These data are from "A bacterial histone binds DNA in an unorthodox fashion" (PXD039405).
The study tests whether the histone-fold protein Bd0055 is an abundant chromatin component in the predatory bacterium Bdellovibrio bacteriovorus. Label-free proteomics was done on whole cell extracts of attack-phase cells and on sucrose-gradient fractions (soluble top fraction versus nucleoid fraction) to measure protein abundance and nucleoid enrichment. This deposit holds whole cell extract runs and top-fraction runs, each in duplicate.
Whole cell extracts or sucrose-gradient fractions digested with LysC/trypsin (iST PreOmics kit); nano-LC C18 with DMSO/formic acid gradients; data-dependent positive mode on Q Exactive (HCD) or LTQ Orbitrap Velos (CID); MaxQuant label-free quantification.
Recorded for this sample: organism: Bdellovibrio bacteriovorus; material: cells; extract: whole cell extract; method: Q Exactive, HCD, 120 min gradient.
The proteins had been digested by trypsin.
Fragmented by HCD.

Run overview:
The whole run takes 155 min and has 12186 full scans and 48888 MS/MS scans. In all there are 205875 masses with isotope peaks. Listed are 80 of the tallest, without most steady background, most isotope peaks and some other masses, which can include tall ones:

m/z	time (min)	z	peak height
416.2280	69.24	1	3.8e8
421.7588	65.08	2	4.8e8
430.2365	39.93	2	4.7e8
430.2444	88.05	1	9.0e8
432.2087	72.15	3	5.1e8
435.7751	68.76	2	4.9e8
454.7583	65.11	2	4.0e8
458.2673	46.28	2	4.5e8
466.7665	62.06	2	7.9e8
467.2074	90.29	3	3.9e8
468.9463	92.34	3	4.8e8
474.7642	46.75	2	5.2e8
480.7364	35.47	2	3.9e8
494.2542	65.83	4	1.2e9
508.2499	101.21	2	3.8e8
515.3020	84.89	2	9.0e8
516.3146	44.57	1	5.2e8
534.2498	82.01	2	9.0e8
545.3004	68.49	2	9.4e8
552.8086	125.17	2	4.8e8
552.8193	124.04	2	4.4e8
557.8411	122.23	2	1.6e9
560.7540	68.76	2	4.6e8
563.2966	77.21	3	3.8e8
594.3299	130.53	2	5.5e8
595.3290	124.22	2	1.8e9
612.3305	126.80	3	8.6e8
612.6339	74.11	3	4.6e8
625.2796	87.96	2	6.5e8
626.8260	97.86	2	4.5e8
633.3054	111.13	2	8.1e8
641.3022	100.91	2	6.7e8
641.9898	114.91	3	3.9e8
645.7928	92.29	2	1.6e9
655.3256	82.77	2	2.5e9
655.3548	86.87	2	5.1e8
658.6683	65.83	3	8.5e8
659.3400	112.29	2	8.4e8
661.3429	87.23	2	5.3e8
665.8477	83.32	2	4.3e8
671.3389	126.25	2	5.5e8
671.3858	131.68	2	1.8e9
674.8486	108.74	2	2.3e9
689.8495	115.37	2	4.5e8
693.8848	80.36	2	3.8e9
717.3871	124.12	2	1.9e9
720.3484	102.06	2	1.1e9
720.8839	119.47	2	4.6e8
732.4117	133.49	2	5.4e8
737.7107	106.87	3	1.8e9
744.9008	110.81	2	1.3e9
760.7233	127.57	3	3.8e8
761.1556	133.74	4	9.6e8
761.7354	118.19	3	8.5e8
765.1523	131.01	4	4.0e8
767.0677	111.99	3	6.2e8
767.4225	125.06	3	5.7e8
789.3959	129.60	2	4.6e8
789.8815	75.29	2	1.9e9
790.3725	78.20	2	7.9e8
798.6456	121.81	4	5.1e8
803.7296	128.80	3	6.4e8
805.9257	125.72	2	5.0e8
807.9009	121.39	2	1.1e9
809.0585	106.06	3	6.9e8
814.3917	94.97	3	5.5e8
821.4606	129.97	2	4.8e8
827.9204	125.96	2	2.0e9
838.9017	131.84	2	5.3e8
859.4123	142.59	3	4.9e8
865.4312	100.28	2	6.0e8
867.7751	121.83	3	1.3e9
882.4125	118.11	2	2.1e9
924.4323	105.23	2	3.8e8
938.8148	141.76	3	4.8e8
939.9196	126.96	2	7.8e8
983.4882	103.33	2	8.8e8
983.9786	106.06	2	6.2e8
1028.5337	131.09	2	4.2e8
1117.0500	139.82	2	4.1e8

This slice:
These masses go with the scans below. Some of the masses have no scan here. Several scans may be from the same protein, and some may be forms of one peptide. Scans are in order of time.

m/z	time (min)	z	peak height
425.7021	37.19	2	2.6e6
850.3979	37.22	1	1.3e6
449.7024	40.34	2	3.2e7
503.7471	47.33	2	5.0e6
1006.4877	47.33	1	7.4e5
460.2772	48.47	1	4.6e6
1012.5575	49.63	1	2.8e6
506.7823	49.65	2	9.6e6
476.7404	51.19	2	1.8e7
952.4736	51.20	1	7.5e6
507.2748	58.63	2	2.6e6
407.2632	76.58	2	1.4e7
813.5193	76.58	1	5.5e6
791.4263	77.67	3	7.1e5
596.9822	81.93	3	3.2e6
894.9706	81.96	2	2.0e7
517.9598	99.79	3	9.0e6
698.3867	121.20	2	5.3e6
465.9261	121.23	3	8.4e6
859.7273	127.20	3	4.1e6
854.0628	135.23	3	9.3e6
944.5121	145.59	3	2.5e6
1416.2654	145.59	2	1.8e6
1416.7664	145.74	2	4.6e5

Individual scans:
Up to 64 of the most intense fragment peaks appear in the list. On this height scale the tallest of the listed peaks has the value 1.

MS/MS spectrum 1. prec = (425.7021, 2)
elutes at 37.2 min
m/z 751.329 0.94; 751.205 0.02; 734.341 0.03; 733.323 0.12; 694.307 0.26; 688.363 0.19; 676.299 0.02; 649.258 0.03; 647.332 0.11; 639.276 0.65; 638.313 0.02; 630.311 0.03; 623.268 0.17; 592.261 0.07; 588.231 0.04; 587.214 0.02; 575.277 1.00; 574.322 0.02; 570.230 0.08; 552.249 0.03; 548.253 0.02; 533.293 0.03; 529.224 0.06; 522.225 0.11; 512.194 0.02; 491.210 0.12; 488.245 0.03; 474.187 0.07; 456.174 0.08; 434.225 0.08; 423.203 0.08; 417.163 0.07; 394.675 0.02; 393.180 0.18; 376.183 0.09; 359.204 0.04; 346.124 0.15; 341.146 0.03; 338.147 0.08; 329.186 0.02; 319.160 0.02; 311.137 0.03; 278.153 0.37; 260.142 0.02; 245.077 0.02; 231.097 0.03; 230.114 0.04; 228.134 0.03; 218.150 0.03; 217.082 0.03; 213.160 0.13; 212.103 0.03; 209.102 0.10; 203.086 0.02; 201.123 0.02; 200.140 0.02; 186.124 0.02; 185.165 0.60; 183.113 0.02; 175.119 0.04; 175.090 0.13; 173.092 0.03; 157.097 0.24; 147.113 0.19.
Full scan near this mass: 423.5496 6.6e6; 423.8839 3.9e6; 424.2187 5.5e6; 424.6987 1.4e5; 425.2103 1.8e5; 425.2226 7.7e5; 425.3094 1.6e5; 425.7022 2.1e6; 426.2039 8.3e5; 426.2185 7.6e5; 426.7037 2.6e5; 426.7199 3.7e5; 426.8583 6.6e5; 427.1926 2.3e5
Call: VGATEDMK
Est. probability: 99%
Assigned peaks:
147.113 → y1
157.097 → b2
200.140 → a3
212.103 → internal-GAT-H2O
228.134 → b3
230.114 → internal-GAT
260.142 → y2-H2O
278.153 → y2
346.124 → internal-TED
393.180 → y3
417.163 → internal-ATED
522.225 → y4
623.268 → y5
676.299 → y6-H2O
694.307 → y6
733.323 → y7-H2O
751.329 → y7

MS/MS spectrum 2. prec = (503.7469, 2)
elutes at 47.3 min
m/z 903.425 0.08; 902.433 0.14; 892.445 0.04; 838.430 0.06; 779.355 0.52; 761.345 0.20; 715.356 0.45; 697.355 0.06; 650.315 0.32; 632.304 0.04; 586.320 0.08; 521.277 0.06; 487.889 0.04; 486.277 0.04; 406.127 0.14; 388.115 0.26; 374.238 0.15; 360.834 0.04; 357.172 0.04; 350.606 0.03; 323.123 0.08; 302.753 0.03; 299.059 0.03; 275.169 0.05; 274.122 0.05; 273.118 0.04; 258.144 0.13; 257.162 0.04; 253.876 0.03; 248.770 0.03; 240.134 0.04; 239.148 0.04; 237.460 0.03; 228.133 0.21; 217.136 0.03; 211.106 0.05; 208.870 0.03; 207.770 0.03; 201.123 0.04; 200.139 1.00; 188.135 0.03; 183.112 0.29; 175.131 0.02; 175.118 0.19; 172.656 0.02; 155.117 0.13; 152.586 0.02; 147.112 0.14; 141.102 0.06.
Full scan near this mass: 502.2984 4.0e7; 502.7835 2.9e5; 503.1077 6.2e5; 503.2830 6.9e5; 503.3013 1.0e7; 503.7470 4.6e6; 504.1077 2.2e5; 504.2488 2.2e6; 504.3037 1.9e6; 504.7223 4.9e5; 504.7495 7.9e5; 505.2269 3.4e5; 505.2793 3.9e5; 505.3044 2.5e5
Call: NLEEM[Oxidation]VQK
Est. probability: 99%
Assigned peaks:
147.112 → y1
200.139 → a2
211.106 → b2-NH3
228.133 → b2
258.144 → y2-NH3
275.169 → y2
357.172 → b3
374.238 → y3
388.115 → internal-EEM[Oxidation]-H2O
406.127 → internal-EEM[Oxidation]
521.277 → y4
586.320 → y5-CH4SO
632.304 → y5-H2O
650.315 → y5
715.356 → y6-CH4SO
761.345 → y6-H2O
779.355 → y6
892.445 → y7

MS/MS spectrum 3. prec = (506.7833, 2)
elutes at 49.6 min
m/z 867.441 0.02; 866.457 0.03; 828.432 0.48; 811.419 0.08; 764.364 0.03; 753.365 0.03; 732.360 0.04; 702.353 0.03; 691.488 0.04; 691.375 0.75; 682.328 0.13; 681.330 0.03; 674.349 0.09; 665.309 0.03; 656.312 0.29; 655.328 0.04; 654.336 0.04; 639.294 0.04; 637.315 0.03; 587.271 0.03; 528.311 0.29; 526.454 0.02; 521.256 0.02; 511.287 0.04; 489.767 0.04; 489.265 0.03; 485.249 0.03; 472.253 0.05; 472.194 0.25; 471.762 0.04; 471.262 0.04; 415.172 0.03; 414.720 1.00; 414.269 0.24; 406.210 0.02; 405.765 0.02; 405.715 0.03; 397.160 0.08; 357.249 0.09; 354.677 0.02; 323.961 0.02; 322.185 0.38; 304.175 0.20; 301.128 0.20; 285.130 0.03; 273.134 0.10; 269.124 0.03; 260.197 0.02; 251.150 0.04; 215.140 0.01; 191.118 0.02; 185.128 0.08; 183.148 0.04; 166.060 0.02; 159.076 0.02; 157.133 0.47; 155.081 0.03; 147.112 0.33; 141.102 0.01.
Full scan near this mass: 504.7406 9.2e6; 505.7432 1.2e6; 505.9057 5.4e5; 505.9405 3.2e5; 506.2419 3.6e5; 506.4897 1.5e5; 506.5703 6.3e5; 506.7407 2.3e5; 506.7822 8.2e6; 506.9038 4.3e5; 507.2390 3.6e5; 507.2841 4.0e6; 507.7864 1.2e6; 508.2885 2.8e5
Call: AIHYNGPLK
Est. probability: 99%
Assigned peaks:
147.112 → y1
155.081 → internal-GP
157.133 → a2
185.128 → b2
251.150 → internal-IH
260.197 → y2
269.124 → internal-NGP
273.134 → internal-HY-CO
301.128 → internal-HY
304.175 → b3-H2O
322.185 → b3
357.249 → y3
406.210 → y7-NH3++
414.269 → y4
414.720 → y7++
415.172 → internal-HYN
471.262 → y8++
471.762 → y8++ iso1
472.194 → internal-HYNG
485.249 → b4
511.287 → y5-NH3
528.311 → y5
656.312 → b6
674.349 → y6-NH3
691.375 → y6
753.365 → b7
828.432 → y7

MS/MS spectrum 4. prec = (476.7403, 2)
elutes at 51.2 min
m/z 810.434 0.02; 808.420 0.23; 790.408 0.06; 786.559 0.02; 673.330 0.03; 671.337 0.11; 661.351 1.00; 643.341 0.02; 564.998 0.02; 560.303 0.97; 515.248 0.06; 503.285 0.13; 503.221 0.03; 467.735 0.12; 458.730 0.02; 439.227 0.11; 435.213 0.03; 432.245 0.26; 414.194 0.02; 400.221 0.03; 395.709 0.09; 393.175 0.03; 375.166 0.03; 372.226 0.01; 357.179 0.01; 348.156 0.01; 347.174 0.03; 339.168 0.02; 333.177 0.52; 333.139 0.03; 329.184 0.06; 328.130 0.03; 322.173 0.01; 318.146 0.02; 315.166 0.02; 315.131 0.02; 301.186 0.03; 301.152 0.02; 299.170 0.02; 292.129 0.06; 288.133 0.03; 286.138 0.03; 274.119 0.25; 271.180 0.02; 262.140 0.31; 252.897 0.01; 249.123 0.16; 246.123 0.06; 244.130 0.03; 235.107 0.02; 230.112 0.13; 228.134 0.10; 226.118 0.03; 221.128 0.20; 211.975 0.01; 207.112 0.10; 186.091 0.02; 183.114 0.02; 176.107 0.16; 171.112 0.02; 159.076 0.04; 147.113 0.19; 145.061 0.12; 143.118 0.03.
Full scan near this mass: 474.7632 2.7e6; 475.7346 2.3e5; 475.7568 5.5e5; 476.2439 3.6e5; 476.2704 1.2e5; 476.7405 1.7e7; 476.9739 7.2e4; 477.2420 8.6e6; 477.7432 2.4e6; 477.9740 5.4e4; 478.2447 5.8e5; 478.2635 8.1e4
Call: GSFTGAVADK
Est. probability: 99%
Assigned peaks:
143.118 → internal-AV-CO
145.061 → b2
147.113 → y1
159.076 → internal-TG
171.112 → internal-AV
207.112 → internal-SF-CO
221.128 → internal-FT-CO
228.134 → internal-GAV
230.112 → internal-TGA
235.107 → internal-SF
244.130 → y2-H2O
249.123 → internal-FT
262.140 → y2
274.119 → b3-H2O
286.138 → internal-VAD
292.129 → b3
299.170 → internal-GAVA
315.166 → y3-H2O
322.173 → y7-H2O++
329.184 → internal-TGAV
333.177 → y3
357.179 → internal-AVAD
375.166 → b4-H2O
393.175 → b4
395.709 → y8-H2O++
432.245 → y4
439.227 → y9-H2O++
467.735 → parent-H2O++
503.221 → b6-H2O
503.285 → y5
560.303 → y6
643.341 → y7-H2O
661.351 → y7
673.330 → b8-H2O
790.408 → y8-H2O
808.420 → y8

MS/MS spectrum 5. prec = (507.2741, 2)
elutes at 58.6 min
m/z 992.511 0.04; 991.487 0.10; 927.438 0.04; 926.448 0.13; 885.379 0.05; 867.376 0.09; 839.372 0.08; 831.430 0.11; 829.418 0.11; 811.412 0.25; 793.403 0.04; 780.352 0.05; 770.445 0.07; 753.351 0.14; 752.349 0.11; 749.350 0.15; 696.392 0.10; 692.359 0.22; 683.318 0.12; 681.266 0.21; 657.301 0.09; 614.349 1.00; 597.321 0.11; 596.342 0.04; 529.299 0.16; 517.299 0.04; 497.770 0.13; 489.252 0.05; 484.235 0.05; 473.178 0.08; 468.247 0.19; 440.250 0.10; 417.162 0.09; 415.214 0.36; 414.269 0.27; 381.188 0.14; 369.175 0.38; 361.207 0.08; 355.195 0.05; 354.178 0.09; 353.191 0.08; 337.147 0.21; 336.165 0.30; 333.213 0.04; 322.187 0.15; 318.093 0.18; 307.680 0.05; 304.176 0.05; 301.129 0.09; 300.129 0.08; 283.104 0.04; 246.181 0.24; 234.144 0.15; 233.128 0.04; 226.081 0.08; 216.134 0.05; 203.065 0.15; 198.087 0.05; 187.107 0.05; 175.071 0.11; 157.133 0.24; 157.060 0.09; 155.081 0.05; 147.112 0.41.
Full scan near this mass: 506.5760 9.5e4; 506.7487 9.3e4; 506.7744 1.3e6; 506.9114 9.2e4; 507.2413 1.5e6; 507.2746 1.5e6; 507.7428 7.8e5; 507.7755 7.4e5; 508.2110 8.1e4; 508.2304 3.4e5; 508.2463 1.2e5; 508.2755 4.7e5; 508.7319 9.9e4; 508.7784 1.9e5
Compared with scan 3, this peptide measures about 0.98 Da heavier. The peaks in common include that scan's b3, y1 and y4. Moved by the same mass, divided by the ion's charge: that scan's b6 to 657.301, y5 to 529.299, y6 to 692.359, y7 to 829.418, y7++ to 415.214.
Call: AIHYN[Deamidated]GPLK
Est. probability: 95%
Assigned peaks:
147.112 → y1
157.133 → a2
304.176 → b3-H2O
322.187 → b3
414.269 → y4
415.214 → y7++
473.178 → internal-HYN[Deamidated]G
529.299 → y5
657.301 → b6
692.359 → y6
829.418 → y7

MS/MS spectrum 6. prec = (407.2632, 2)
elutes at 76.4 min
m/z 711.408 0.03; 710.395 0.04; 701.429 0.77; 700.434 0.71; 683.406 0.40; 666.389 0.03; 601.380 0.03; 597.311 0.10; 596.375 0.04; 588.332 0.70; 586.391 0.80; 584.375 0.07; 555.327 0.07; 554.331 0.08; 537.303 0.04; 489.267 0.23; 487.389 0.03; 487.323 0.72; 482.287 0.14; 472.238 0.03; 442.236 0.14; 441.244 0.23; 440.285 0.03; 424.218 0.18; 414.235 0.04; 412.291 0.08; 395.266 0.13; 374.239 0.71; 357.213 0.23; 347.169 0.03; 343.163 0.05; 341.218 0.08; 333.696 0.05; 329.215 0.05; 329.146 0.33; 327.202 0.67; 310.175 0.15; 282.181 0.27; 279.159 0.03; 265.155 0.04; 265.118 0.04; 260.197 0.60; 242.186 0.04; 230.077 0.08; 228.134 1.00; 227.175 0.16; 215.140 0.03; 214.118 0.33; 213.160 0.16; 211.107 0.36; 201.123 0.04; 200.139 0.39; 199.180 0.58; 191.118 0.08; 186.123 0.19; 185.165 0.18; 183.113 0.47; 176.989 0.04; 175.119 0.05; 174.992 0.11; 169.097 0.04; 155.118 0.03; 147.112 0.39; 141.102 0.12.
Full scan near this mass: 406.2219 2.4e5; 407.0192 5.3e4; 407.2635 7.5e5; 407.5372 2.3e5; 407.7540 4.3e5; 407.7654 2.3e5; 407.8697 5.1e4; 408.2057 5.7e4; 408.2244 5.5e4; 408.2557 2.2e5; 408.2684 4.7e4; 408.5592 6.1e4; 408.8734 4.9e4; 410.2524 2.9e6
Call: LNVINIK
Est. probability: 99%
Assigned peaks:
147.112 → y1
185.165 → internal-VI-CO
186.123 → internal-NV-CO
200.139 → a2
211.107 → b2-NH3
213.160 → internal-VI
214.118 → internal-NV
228.134 → b2
242.186 → y2-H2O
260.197 → y2
310.175 → b3-NH3
327.202 → b3
341.218 → internal-INI
357.213 → y3-NH3
374.239 → y3
412.291 → a4
440.285 → b4
441.244 → internal-NVIN
487.323 → y4
537.303 → b5-NH3
554.331 → b5
586.391 → y5
683.406 → y6-NH3
700.434 → y6

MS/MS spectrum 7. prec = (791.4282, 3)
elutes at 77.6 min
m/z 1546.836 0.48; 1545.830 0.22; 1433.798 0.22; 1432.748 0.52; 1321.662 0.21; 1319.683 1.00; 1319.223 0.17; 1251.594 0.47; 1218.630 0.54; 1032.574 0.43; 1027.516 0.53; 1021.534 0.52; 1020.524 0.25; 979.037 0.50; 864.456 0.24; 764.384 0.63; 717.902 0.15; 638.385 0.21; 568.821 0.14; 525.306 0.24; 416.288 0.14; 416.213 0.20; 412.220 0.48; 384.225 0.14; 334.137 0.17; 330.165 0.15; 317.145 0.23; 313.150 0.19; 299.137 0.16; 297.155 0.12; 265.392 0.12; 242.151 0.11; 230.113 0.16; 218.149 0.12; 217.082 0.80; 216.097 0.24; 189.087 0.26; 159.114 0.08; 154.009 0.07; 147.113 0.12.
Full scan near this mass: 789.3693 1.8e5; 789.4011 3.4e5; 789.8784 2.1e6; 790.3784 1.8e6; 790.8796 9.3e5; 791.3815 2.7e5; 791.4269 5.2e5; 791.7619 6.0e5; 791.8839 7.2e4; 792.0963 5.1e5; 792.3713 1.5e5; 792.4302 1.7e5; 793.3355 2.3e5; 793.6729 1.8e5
Call: VSQTPTNVLITGESGTGK[Carbamidomethyl]EVVAK
Est. probability: 35%
Assigned peaks:
147.113 → y1
159.114 → y3++
216.097 → internal-GTG
218.149 → y2
297.155 → b3-H2O
299.137 → internal-SQT-H2O
313.150 → internal-PTN
317.145 → internal-SQT
412.220 → internal-PTNV
416.213 → b4
416.288 → y4
525.306 → internal-PTNVL
638.385 → internal-PTNVLI
979.037 → y19++
1032.574 → y10
1218.630 → y12
1319.683 → y13
1432.748 → y14
1545.830 → y15

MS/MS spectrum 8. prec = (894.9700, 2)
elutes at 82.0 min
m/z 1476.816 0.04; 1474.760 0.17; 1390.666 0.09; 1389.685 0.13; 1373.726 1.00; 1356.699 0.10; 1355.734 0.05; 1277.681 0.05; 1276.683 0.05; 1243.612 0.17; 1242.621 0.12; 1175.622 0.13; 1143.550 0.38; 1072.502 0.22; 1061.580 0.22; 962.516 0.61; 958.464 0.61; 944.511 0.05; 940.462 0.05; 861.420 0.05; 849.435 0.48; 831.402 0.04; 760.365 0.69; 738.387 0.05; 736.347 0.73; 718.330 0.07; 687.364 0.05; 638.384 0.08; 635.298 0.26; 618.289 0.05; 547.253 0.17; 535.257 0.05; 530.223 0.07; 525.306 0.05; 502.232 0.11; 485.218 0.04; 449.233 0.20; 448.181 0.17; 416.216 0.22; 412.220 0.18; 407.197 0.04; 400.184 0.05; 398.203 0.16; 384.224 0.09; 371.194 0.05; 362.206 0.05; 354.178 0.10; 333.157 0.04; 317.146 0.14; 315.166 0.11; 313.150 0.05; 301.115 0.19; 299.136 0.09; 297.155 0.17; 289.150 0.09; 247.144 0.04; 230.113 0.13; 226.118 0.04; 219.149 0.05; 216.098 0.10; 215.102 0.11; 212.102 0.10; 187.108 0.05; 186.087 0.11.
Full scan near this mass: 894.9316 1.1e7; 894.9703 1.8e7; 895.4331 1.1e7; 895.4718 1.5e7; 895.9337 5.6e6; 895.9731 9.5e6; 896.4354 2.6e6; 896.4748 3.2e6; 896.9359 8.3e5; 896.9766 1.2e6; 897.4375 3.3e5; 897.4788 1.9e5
Call: VSQTPTNVLITGESGTGK
Est. probability: 99%
Assigned peaks:
187.108 → b2
212.102 → internal-QT-H2O
216.098 → internal-SQ
230.113 → internal-QT
297.155 → b3-H2O
299.136 → internal-SQT-H2O
313.150 → internal-PTN
315.166 → b3
317.146 → internal-SQT
362.206 → y4
398.203 → b4-H2O
412.220 → internal-PTNV
416.216 → b4
449.233 → y5
525.306 → internal-PTNVL
635.298 → y7
638.384 → internal-PTNVLI
687.364 → y14++
718.330 → y8-H2O
736.347 → y8
849.435 → y9
944.511 → y10-H2O
962.516 → y10
1061.580 → y11
1175.622 → y12
1276.683 → y13
1277.681 → y13 iso1
1355.734 → y14-H2O
1356.699 → y14-NH3
1373.726 → y14
1474.760 → y15
Further peaks fit a co-eluting peptide: VDGQFVANPTPQQMEK (2+, m/z 894.93): b2 215.102, b4 400.184, y3 407.197, y4 535.257, b5 547.253, y6 760.365, b8 831.402, y8 958.464, y9 1072.502, y10 1143.550, y11 1242.621, y12 1389.685

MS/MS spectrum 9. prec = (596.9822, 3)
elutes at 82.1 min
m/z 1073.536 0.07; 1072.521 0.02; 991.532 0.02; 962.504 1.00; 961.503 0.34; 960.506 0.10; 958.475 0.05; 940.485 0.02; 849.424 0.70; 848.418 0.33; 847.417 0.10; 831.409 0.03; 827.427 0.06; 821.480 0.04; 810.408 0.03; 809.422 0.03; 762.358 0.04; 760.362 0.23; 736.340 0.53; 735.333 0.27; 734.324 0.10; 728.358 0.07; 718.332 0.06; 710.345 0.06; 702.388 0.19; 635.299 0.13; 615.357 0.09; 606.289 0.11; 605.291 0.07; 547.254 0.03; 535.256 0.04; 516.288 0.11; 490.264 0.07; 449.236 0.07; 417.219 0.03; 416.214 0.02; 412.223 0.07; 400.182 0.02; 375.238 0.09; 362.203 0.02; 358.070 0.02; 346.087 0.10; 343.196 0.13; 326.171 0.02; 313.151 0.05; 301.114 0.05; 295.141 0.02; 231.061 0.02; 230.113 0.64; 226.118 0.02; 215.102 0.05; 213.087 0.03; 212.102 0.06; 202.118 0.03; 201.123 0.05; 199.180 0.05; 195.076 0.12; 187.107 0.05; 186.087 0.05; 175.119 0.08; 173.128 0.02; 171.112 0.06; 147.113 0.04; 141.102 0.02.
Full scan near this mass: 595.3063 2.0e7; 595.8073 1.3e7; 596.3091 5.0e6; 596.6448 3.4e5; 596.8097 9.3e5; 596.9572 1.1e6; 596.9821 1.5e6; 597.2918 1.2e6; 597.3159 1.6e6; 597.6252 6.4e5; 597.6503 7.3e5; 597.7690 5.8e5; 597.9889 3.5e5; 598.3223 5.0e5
Same neutral mass as scan 8, in a different charge state and at about the same time. Recurring here: that scan's b2, b4, y4, y5, y7, y8, y9 and y10.
Call: VSQTPTNVLITGESGTGK
Est. probability: 99%
Assigned peaks:
147.113 → y1
187.107 → b2
295.141 → internal-PTN-H2O
313.151 → internal-PTN
362.203 → y4
416.214 → b4
449.236 → y5
635.299 → y7
710.345 → b7-H2O
718.332 → y8-H2O
728.358 → b7
736.340 → y8
809.422 → b8-H2O
810.408 → b8-NH3
827.427 → b8
849.424 → y9
962.504 → y10
Further peaks fit a co-eluting peptide: VDGQFVANPTPQQMEK (3+, m/z 596.96): b2 215.102, b4 400.182, y4 535.256, b5 547.254, y6 760.362

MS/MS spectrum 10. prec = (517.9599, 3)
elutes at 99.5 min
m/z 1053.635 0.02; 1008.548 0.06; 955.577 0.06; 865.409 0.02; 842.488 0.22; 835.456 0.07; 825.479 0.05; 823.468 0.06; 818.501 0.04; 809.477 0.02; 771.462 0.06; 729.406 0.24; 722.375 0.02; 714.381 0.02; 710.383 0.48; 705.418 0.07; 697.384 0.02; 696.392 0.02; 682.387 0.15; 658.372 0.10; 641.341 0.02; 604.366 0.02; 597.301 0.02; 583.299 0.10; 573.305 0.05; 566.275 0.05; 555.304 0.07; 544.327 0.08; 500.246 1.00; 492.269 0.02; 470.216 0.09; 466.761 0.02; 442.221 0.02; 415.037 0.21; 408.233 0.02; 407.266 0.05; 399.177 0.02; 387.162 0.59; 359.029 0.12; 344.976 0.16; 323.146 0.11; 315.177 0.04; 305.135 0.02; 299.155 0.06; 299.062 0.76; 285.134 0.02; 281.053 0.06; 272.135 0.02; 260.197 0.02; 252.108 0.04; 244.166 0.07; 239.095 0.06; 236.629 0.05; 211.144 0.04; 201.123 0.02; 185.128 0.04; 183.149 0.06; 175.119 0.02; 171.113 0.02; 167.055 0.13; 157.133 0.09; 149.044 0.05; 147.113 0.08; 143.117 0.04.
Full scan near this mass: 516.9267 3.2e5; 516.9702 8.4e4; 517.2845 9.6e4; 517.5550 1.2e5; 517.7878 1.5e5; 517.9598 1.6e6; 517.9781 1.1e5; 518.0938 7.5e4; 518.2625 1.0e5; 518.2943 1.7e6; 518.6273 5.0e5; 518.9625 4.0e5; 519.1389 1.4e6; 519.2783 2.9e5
Call: RDDIPLLANHFLK
Est. probability: 99%
Assigned peaks:
147.113 → y1
157.133 → internal-LA-CO
183.149 → internal-IP-CO
185.128 → internal-LA
211.144 → internal-IP
252.108 → internal-NH
260.197 → y2
272.135 → b2
285.134 → internal-HF
299.155 → b5++
323.146 → internal-ANH
387.162 → b3
399.177 → internal-NHF
407.266 → y3
470.216 → internal-ANHF
500.246 → b4
544.327 → y4
573.305 → b10++
597.301 → b5
641.341 → y5-NH3
658.372 → y5
682.387 → a6
710.383 → b6
729.406 → y6
823.468 → b7
842.488 → y7
955.577 → y8
1008.548 → b9

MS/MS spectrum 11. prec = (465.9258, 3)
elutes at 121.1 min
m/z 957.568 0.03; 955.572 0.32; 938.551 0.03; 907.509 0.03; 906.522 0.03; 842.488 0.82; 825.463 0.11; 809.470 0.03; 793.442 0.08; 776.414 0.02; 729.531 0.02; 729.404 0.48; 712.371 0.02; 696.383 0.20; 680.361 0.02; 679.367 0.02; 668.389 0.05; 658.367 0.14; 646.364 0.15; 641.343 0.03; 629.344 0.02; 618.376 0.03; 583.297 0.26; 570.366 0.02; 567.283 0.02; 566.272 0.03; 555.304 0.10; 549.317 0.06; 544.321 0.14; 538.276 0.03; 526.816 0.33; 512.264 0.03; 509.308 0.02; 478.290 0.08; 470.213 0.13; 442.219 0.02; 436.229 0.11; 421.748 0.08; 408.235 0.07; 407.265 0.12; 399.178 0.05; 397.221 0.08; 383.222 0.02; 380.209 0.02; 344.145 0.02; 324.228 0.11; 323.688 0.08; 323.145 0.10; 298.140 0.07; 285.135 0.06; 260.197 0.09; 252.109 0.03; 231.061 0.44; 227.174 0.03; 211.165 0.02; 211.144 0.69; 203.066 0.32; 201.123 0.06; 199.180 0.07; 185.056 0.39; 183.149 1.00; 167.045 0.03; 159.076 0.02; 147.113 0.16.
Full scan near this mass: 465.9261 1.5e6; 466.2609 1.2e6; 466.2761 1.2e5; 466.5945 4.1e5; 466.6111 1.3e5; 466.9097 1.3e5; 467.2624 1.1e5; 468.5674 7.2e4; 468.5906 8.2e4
Compared with scan 10, the neutral mass is about 156.10 Da lighter. The peaks in common include that scan's y1, y2, y3, y4, y5, y6, y7 and y8. Shifted by that mass: scan 10's b3 to 231.061 (b2 here), b4 to 344.145 (b3 here).
Call: DDIPLLANHFLK
Est. probability: 99%
Assigned peaks:
147.113 → y1
183.149 → internal-IP-CO
199.180 → internal-LL-CO
203.066 → a2
211.144 → internal-IP
227.174 → internal-LL
231.061 → b2
252.109 → internal-NH
260.197 → y2
285.135 → internal-HF
323.145 → internal-ANH
324.228 → internal-IPL
344.145 → b3
399.178 → internal-NHF
407.265 → y3
421.748 → y7++
436.229 → internal-LANH
470.213 → internal-ANHF
478.290 → y8++
509.308 → internal-PLLAN
512.264 → internal-NHFL
526.816 → y9++
544.321 → y4
641.343 → y5-NH3
646.364 → internal-PLLANH
658.367 → y5
712.371 → y6-NH3
729.404 → y6
825.463 → y7-NH3
842.488 → y7
938.551 → y8-NH3
955.572 → y8

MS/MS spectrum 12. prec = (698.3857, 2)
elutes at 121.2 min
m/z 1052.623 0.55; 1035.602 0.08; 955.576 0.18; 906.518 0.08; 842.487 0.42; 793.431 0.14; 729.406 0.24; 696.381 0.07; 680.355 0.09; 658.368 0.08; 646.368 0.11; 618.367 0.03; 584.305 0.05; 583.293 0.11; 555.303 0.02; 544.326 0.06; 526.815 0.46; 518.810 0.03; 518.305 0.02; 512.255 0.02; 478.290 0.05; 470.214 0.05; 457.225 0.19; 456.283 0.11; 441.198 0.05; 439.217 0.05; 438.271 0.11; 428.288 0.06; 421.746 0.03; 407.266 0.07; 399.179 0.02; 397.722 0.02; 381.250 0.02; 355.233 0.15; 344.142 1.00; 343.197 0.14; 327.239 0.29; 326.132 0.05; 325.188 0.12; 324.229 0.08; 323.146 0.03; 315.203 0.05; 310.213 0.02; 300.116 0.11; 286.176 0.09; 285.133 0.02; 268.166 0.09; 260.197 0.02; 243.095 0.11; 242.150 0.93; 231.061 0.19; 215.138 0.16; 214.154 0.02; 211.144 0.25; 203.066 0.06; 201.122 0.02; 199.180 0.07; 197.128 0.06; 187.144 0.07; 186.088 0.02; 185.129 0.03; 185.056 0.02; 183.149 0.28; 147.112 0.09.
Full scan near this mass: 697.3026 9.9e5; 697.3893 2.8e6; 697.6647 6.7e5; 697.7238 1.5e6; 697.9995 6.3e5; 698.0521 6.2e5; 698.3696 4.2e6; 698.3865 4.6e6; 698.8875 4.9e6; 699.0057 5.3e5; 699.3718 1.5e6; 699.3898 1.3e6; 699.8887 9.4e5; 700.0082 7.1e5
Same neutral mass as scan 11, in a different charge state and at about the same time. Recurring here: that scan's y4, y5, y6, y7, y7++, y8, y8++ and y9++.
Call: DDIPLLANHFLK
Est. probability: 99%
Assigned peaks:
147.112 → y1
183.149 → internal-IP-CO
185.129 → internal-LA
186.088 → internal-AN
203.066 → a2
211.144 → internal-IP
231.061 → b2
260.197 → y2
285.133 → internal-HF
323.146 → internal-ANH
324.229 → internal-IPL
326.132 → b3-H2O
344.142 → b3
399.179 → internal-NHF
407.266 → y3
421.746 → y7++
441.198 → b4
470.214 → internal-ANHF
478.290 → y8++
518.305 → y9-NH3++
518.810 → y9-NH3++ iso1
526.815 → y9++
544.326 → y4
646.368 → internal-PLLANH
658.368 → y5
729.406 → y6
842.487 → y7
955.576 → y8
1035.602 → y9-NH3
1052.623 → y9

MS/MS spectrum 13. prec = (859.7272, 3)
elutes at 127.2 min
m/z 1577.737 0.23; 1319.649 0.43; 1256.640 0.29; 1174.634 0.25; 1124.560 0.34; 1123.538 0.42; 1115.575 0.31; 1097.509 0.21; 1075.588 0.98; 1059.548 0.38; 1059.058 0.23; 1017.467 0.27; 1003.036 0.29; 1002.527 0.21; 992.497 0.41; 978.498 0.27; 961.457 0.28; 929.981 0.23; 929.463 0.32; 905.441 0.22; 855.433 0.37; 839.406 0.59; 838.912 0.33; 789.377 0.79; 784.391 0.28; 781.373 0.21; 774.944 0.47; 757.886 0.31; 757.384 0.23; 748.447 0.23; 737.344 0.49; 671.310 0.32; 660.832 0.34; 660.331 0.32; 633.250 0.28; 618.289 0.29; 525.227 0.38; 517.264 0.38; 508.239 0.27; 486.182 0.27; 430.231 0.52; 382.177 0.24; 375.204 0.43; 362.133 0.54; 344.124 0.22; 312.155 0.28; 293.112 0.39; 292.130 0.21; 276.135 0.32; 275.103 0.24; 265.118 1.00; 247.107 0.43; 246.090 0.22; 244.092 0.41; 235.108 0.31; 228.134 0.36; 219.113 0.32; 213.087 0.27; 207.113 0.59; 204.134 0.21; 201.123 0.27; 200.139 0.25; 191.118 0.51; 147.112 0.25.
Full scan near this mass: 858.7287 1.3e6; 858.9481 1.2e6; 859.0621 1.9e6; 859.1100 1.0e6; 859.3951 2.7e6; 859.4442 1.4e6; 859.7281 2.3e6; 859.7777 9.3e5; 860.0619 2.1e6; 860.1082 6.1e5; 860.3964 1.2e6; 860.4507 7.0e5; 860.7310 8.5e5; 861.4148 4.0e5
Call: EYSFQNMVGNSPVMHAIYDM[Oxidation]VK picked at isotope +1
Est. probability: 99%
Assigned peaks:
147.112 → y1
265.118 → a2
275.103 → b2-H2O
293.112 → b2
362.133 → b3-H2O
375.204 → y3-H2O
508.239 → y4
660.331 → y11++
660.832 → y11++ iso1
671.310 → y5
757.384 → y14-CH4SO++
757.886 → y14-CH4SO++ iso1
784.391 → y6
789.377 → y14++
838.912 → y15++
855.433 → y7
961.457 → y17++
992.497 → y8
1123.538 → y9
1319.649 → y11
1577.737 → y14

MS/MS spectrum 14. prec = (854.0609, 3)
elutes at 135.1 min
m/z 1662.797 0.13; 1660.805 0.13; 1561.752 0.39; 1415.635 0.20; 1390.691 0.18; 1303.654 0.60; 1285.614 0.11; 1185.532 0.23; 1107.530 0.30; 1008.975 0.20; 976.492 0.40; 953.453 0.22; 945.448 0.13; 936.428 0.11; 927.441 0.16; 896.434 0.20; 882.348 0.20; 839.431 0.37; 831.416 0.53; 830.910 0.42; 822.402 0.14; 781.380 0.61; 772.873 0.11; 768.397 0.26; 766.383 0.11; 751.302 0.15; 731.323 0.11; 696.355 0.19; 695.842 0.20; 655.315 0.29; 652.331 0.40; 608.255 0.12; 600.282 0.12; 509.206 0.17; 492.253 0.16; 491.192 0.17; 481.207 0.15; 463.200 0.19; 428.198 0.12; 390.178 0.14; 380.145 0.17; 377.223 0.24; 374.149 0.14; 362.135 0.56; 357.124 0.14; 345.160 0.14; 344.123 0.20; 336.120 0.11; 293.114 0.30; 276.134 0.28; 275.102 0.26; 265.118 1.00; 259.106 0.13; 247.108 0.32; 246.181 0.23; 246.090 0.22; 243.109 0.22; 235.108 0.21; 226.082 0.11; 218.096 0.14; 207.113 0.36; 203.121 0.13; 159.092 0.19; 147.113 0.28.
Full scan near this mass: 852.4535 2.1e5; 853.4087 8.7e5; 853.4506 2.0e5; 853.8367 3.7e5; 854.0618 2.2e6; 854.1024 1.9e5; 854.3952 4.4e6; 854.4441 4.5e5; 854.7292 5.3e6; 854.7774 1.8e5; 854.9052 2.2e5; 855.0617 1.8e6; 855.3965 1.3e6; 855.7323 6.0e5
Call: EYSFQNMVGNSPVMHAIYDMVK
Est. probability: 99%
Assigned peaks:
147.113 → y1
207.113 → internal-SF-CO
218.096 → internal-NM-CO
235.108 → internal-SF
243.109 → internal-QN
246.090 → internal-NM
246.181 → y2
259.106 → internal-GNS
265.118 → a2
275.102 → b2-H2O
276.134 → internal-FQ
293.114 → b2
345.160 → internal-NMV
362.135 → b3-H2O
374.149 → internal-QNM
377.223 → y3
380.145 → b3
390.178 → internal-FQN
492.253 → y4
509.206 → b4-H2O
652.331 → y11++
655.315 → y5
695.842 → y12++
751.302 → b6-H2O
768.397 → y6
772.873 → y14-NH3++
781.380 → y14++
822.402 → y7-NH3
830.910 → y15++
831.416 → y15++ iso1
839.431 → y7
882.348 → b7-H2O
896.434 → y16++
976.492 → y8
1008.975 → y18-NH3++
1107.530 → y9
1303.654 → y11
1390.691 → y12
1561.752 → y14
1660.805 → y15

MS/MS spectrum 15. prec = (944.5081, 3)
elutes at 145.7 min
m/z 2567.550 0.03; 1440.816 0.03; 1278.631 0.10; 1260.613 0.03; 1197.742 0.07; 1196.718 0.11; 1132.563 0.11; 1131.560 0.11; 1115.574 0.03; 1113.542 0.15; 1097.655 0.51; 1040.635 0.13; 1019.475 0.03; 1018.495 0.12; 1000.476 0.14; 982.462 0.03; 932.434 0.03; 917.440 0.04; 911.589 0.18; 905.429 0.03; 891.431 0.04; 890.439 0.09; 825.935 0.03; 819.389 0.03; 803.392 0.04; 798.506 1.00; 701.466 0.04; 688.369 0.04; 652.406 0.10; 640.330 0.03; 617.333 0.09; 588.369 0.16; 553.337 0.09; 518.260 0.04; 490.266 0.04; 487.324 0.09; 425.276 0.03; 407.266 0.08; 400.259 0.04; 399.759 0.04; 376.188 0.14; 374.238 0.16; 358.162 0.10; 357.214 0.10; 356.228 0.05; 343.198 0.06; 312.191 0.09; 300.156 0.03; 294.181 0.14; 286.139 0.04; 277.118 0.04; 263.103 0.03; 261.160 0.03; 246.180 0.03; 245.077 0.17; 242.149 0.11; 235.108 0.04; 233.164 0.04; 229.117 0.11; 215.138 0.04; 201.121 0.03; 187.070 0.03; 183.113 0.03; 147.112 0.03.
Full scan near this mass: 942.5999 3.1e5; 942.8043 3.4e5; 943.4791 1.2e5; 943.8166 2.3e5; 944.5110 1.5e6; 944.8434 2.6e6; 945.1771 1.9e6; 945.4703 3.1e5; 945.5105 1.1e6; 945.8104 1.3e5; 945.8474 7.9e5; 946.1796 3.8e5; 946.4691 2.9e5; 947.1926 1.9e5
Call: AGLFEVADGGTLFLDEVGELPLTIQVK
Est. probability: 99%
Assigned peaks:
147.112 → y1
187.070 → internal-AD
201.121 → internal-EV-CO
215.138 → internal-TL
229.117 → internal-EV
233.164 → internal-LF-CO
242.149 → b3
245.077 → internal-DE
246.180 → y2
261.160 → internal-LF
277.118 → internal-FE
286.139 → internal-VAD
294.181 → internal-PLT-H2O
300.156 → internal-EVA
312.191 → internal-PLT
343.198 → internal-TIQ
356.228 → y3-H2O
357.214 → y3-NH3
358.162 → internal-LDE
374.238 → y3
376.188 → internal-FEV
399.759 → y7++
400.259 → y7++ iso1
425.276 → internal-LPLT
487.324 → y4
490.266 → a5
518.260 → b5
553.337 → internal-PLTIQ
588.369 → y5
617.333 → b6
652.406 → internal-PLTIQV
688.369 → b7
798.506 → y7
803.392 → b8
911.589 → y8
917.440 → b10
1000.476 → b11-H2O
1018.495 → b11
1040.635 → y9
1097.655 → y10
1113.542 → b12-H2O
1131.560 → b12
1132.563 → b12 iso1
1196.718 → y11
1260.613 → b13-H2O
1278.631 → b13

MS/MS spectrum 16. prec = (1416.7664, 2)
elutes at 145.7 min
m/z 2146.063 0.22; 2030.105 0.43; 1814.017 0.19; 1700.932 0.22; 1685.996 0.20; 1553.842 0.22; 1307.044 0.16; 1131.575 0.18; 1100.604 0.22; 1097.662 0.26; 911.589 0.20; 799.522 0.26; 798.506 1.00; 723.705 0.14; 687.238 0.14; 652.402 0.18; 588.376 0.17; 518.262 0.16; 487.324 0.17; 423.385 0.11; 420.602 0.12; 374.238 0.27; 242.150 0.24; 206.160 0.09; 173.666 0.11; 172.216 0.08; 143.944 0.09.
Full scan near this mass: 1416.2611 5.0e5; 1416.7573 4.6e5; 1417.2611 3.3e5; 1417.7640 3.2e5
Call: AGLFEVADGGTLFLDEVGELPLTIQVK picked at isotope +1
Est. probability: 90%
Assigned peaks:
242.150 → b3
374.238 → y3
487.324 → y4
518.262 → b5
588.376 → y5
652.402 → internal-PLTIQV
798.506 → y7
911.589 → y8
1097.662 → y10
1131.575 → b12
1700.932 → y15
1814.017 → y16

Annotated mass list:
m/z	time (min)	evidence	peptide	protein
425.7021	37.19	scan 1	VGATEDMK	pilR
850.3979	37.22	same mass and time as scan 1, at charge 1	VGATEDMK	pilR
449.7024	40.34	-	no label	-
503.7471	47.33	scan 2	NLEEM[Oxidation]VQK	pilR
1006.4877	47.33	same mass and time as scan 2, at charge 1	NLEEM[Oxidation]VQK	pilR
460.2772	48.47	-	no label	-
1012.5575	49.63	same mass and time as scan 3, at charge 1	AIHYNGPLK	pilR
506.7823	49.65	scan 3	AIHYNGPLK	pilR
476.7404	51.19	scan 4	GSFTGAVADK	pilR
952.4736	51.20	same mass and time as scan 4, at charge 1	GSFTGAVADK	pilR
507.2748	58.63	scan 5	AIHYN[Deamidated]GPLK	pilR
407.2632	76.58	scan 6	LNVINIK	pilR
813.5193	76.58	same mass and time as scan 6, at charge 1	LNVINIK	pilR
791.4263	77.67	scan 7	VSQTPTNVLITGESGTGK[Carbamidomethyl]EVVAK (only a guess)	pilR, if the peptide is right
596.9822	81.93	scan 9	VSQTPTNVLITGESGTGK	pilR
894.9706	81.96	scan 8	VSQTPTNVLITGESGTGK	pilR
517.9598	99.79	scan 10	RDDIPLLANHFLK	pilR
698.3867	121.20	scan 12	DDIPLLANHFLK	pilR
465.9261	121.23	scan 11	DDIPLLANHFLK	pilR
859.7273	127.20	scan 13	EYSFQNMVGNSPVMHAIYDM[Oxidation]VK picked at isotope +1	pilR
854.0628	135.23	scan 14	EYSFQNMVGNSPVMHAIYDMVK	pilR
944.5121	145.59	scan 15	AGLFEVADGGTLFLDEVGELPLTIQVK	pilR
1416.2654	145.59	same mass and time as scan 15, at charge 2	AGLFEVADGGTLFLDEVGELPLTIQVK	pilR
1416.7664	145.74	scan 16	AGLFEVADGGTLFLDEVGELPLTIQVK picked at isotope +1	pilR

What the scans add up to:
- Scans 1, 2, 3, 4, 5, 6, 8, 9, 10, 11, 12, 13, 14, 15 and 16: 10 peptides of Regulator protein pilR (pilR, Q6MMW0). These scans cover residues 137-158, 160-177, 183-191, 218-254, 267-274, 286-293, 304-310 and 318-330 of its 468 residues. Scan 7 may belong here too.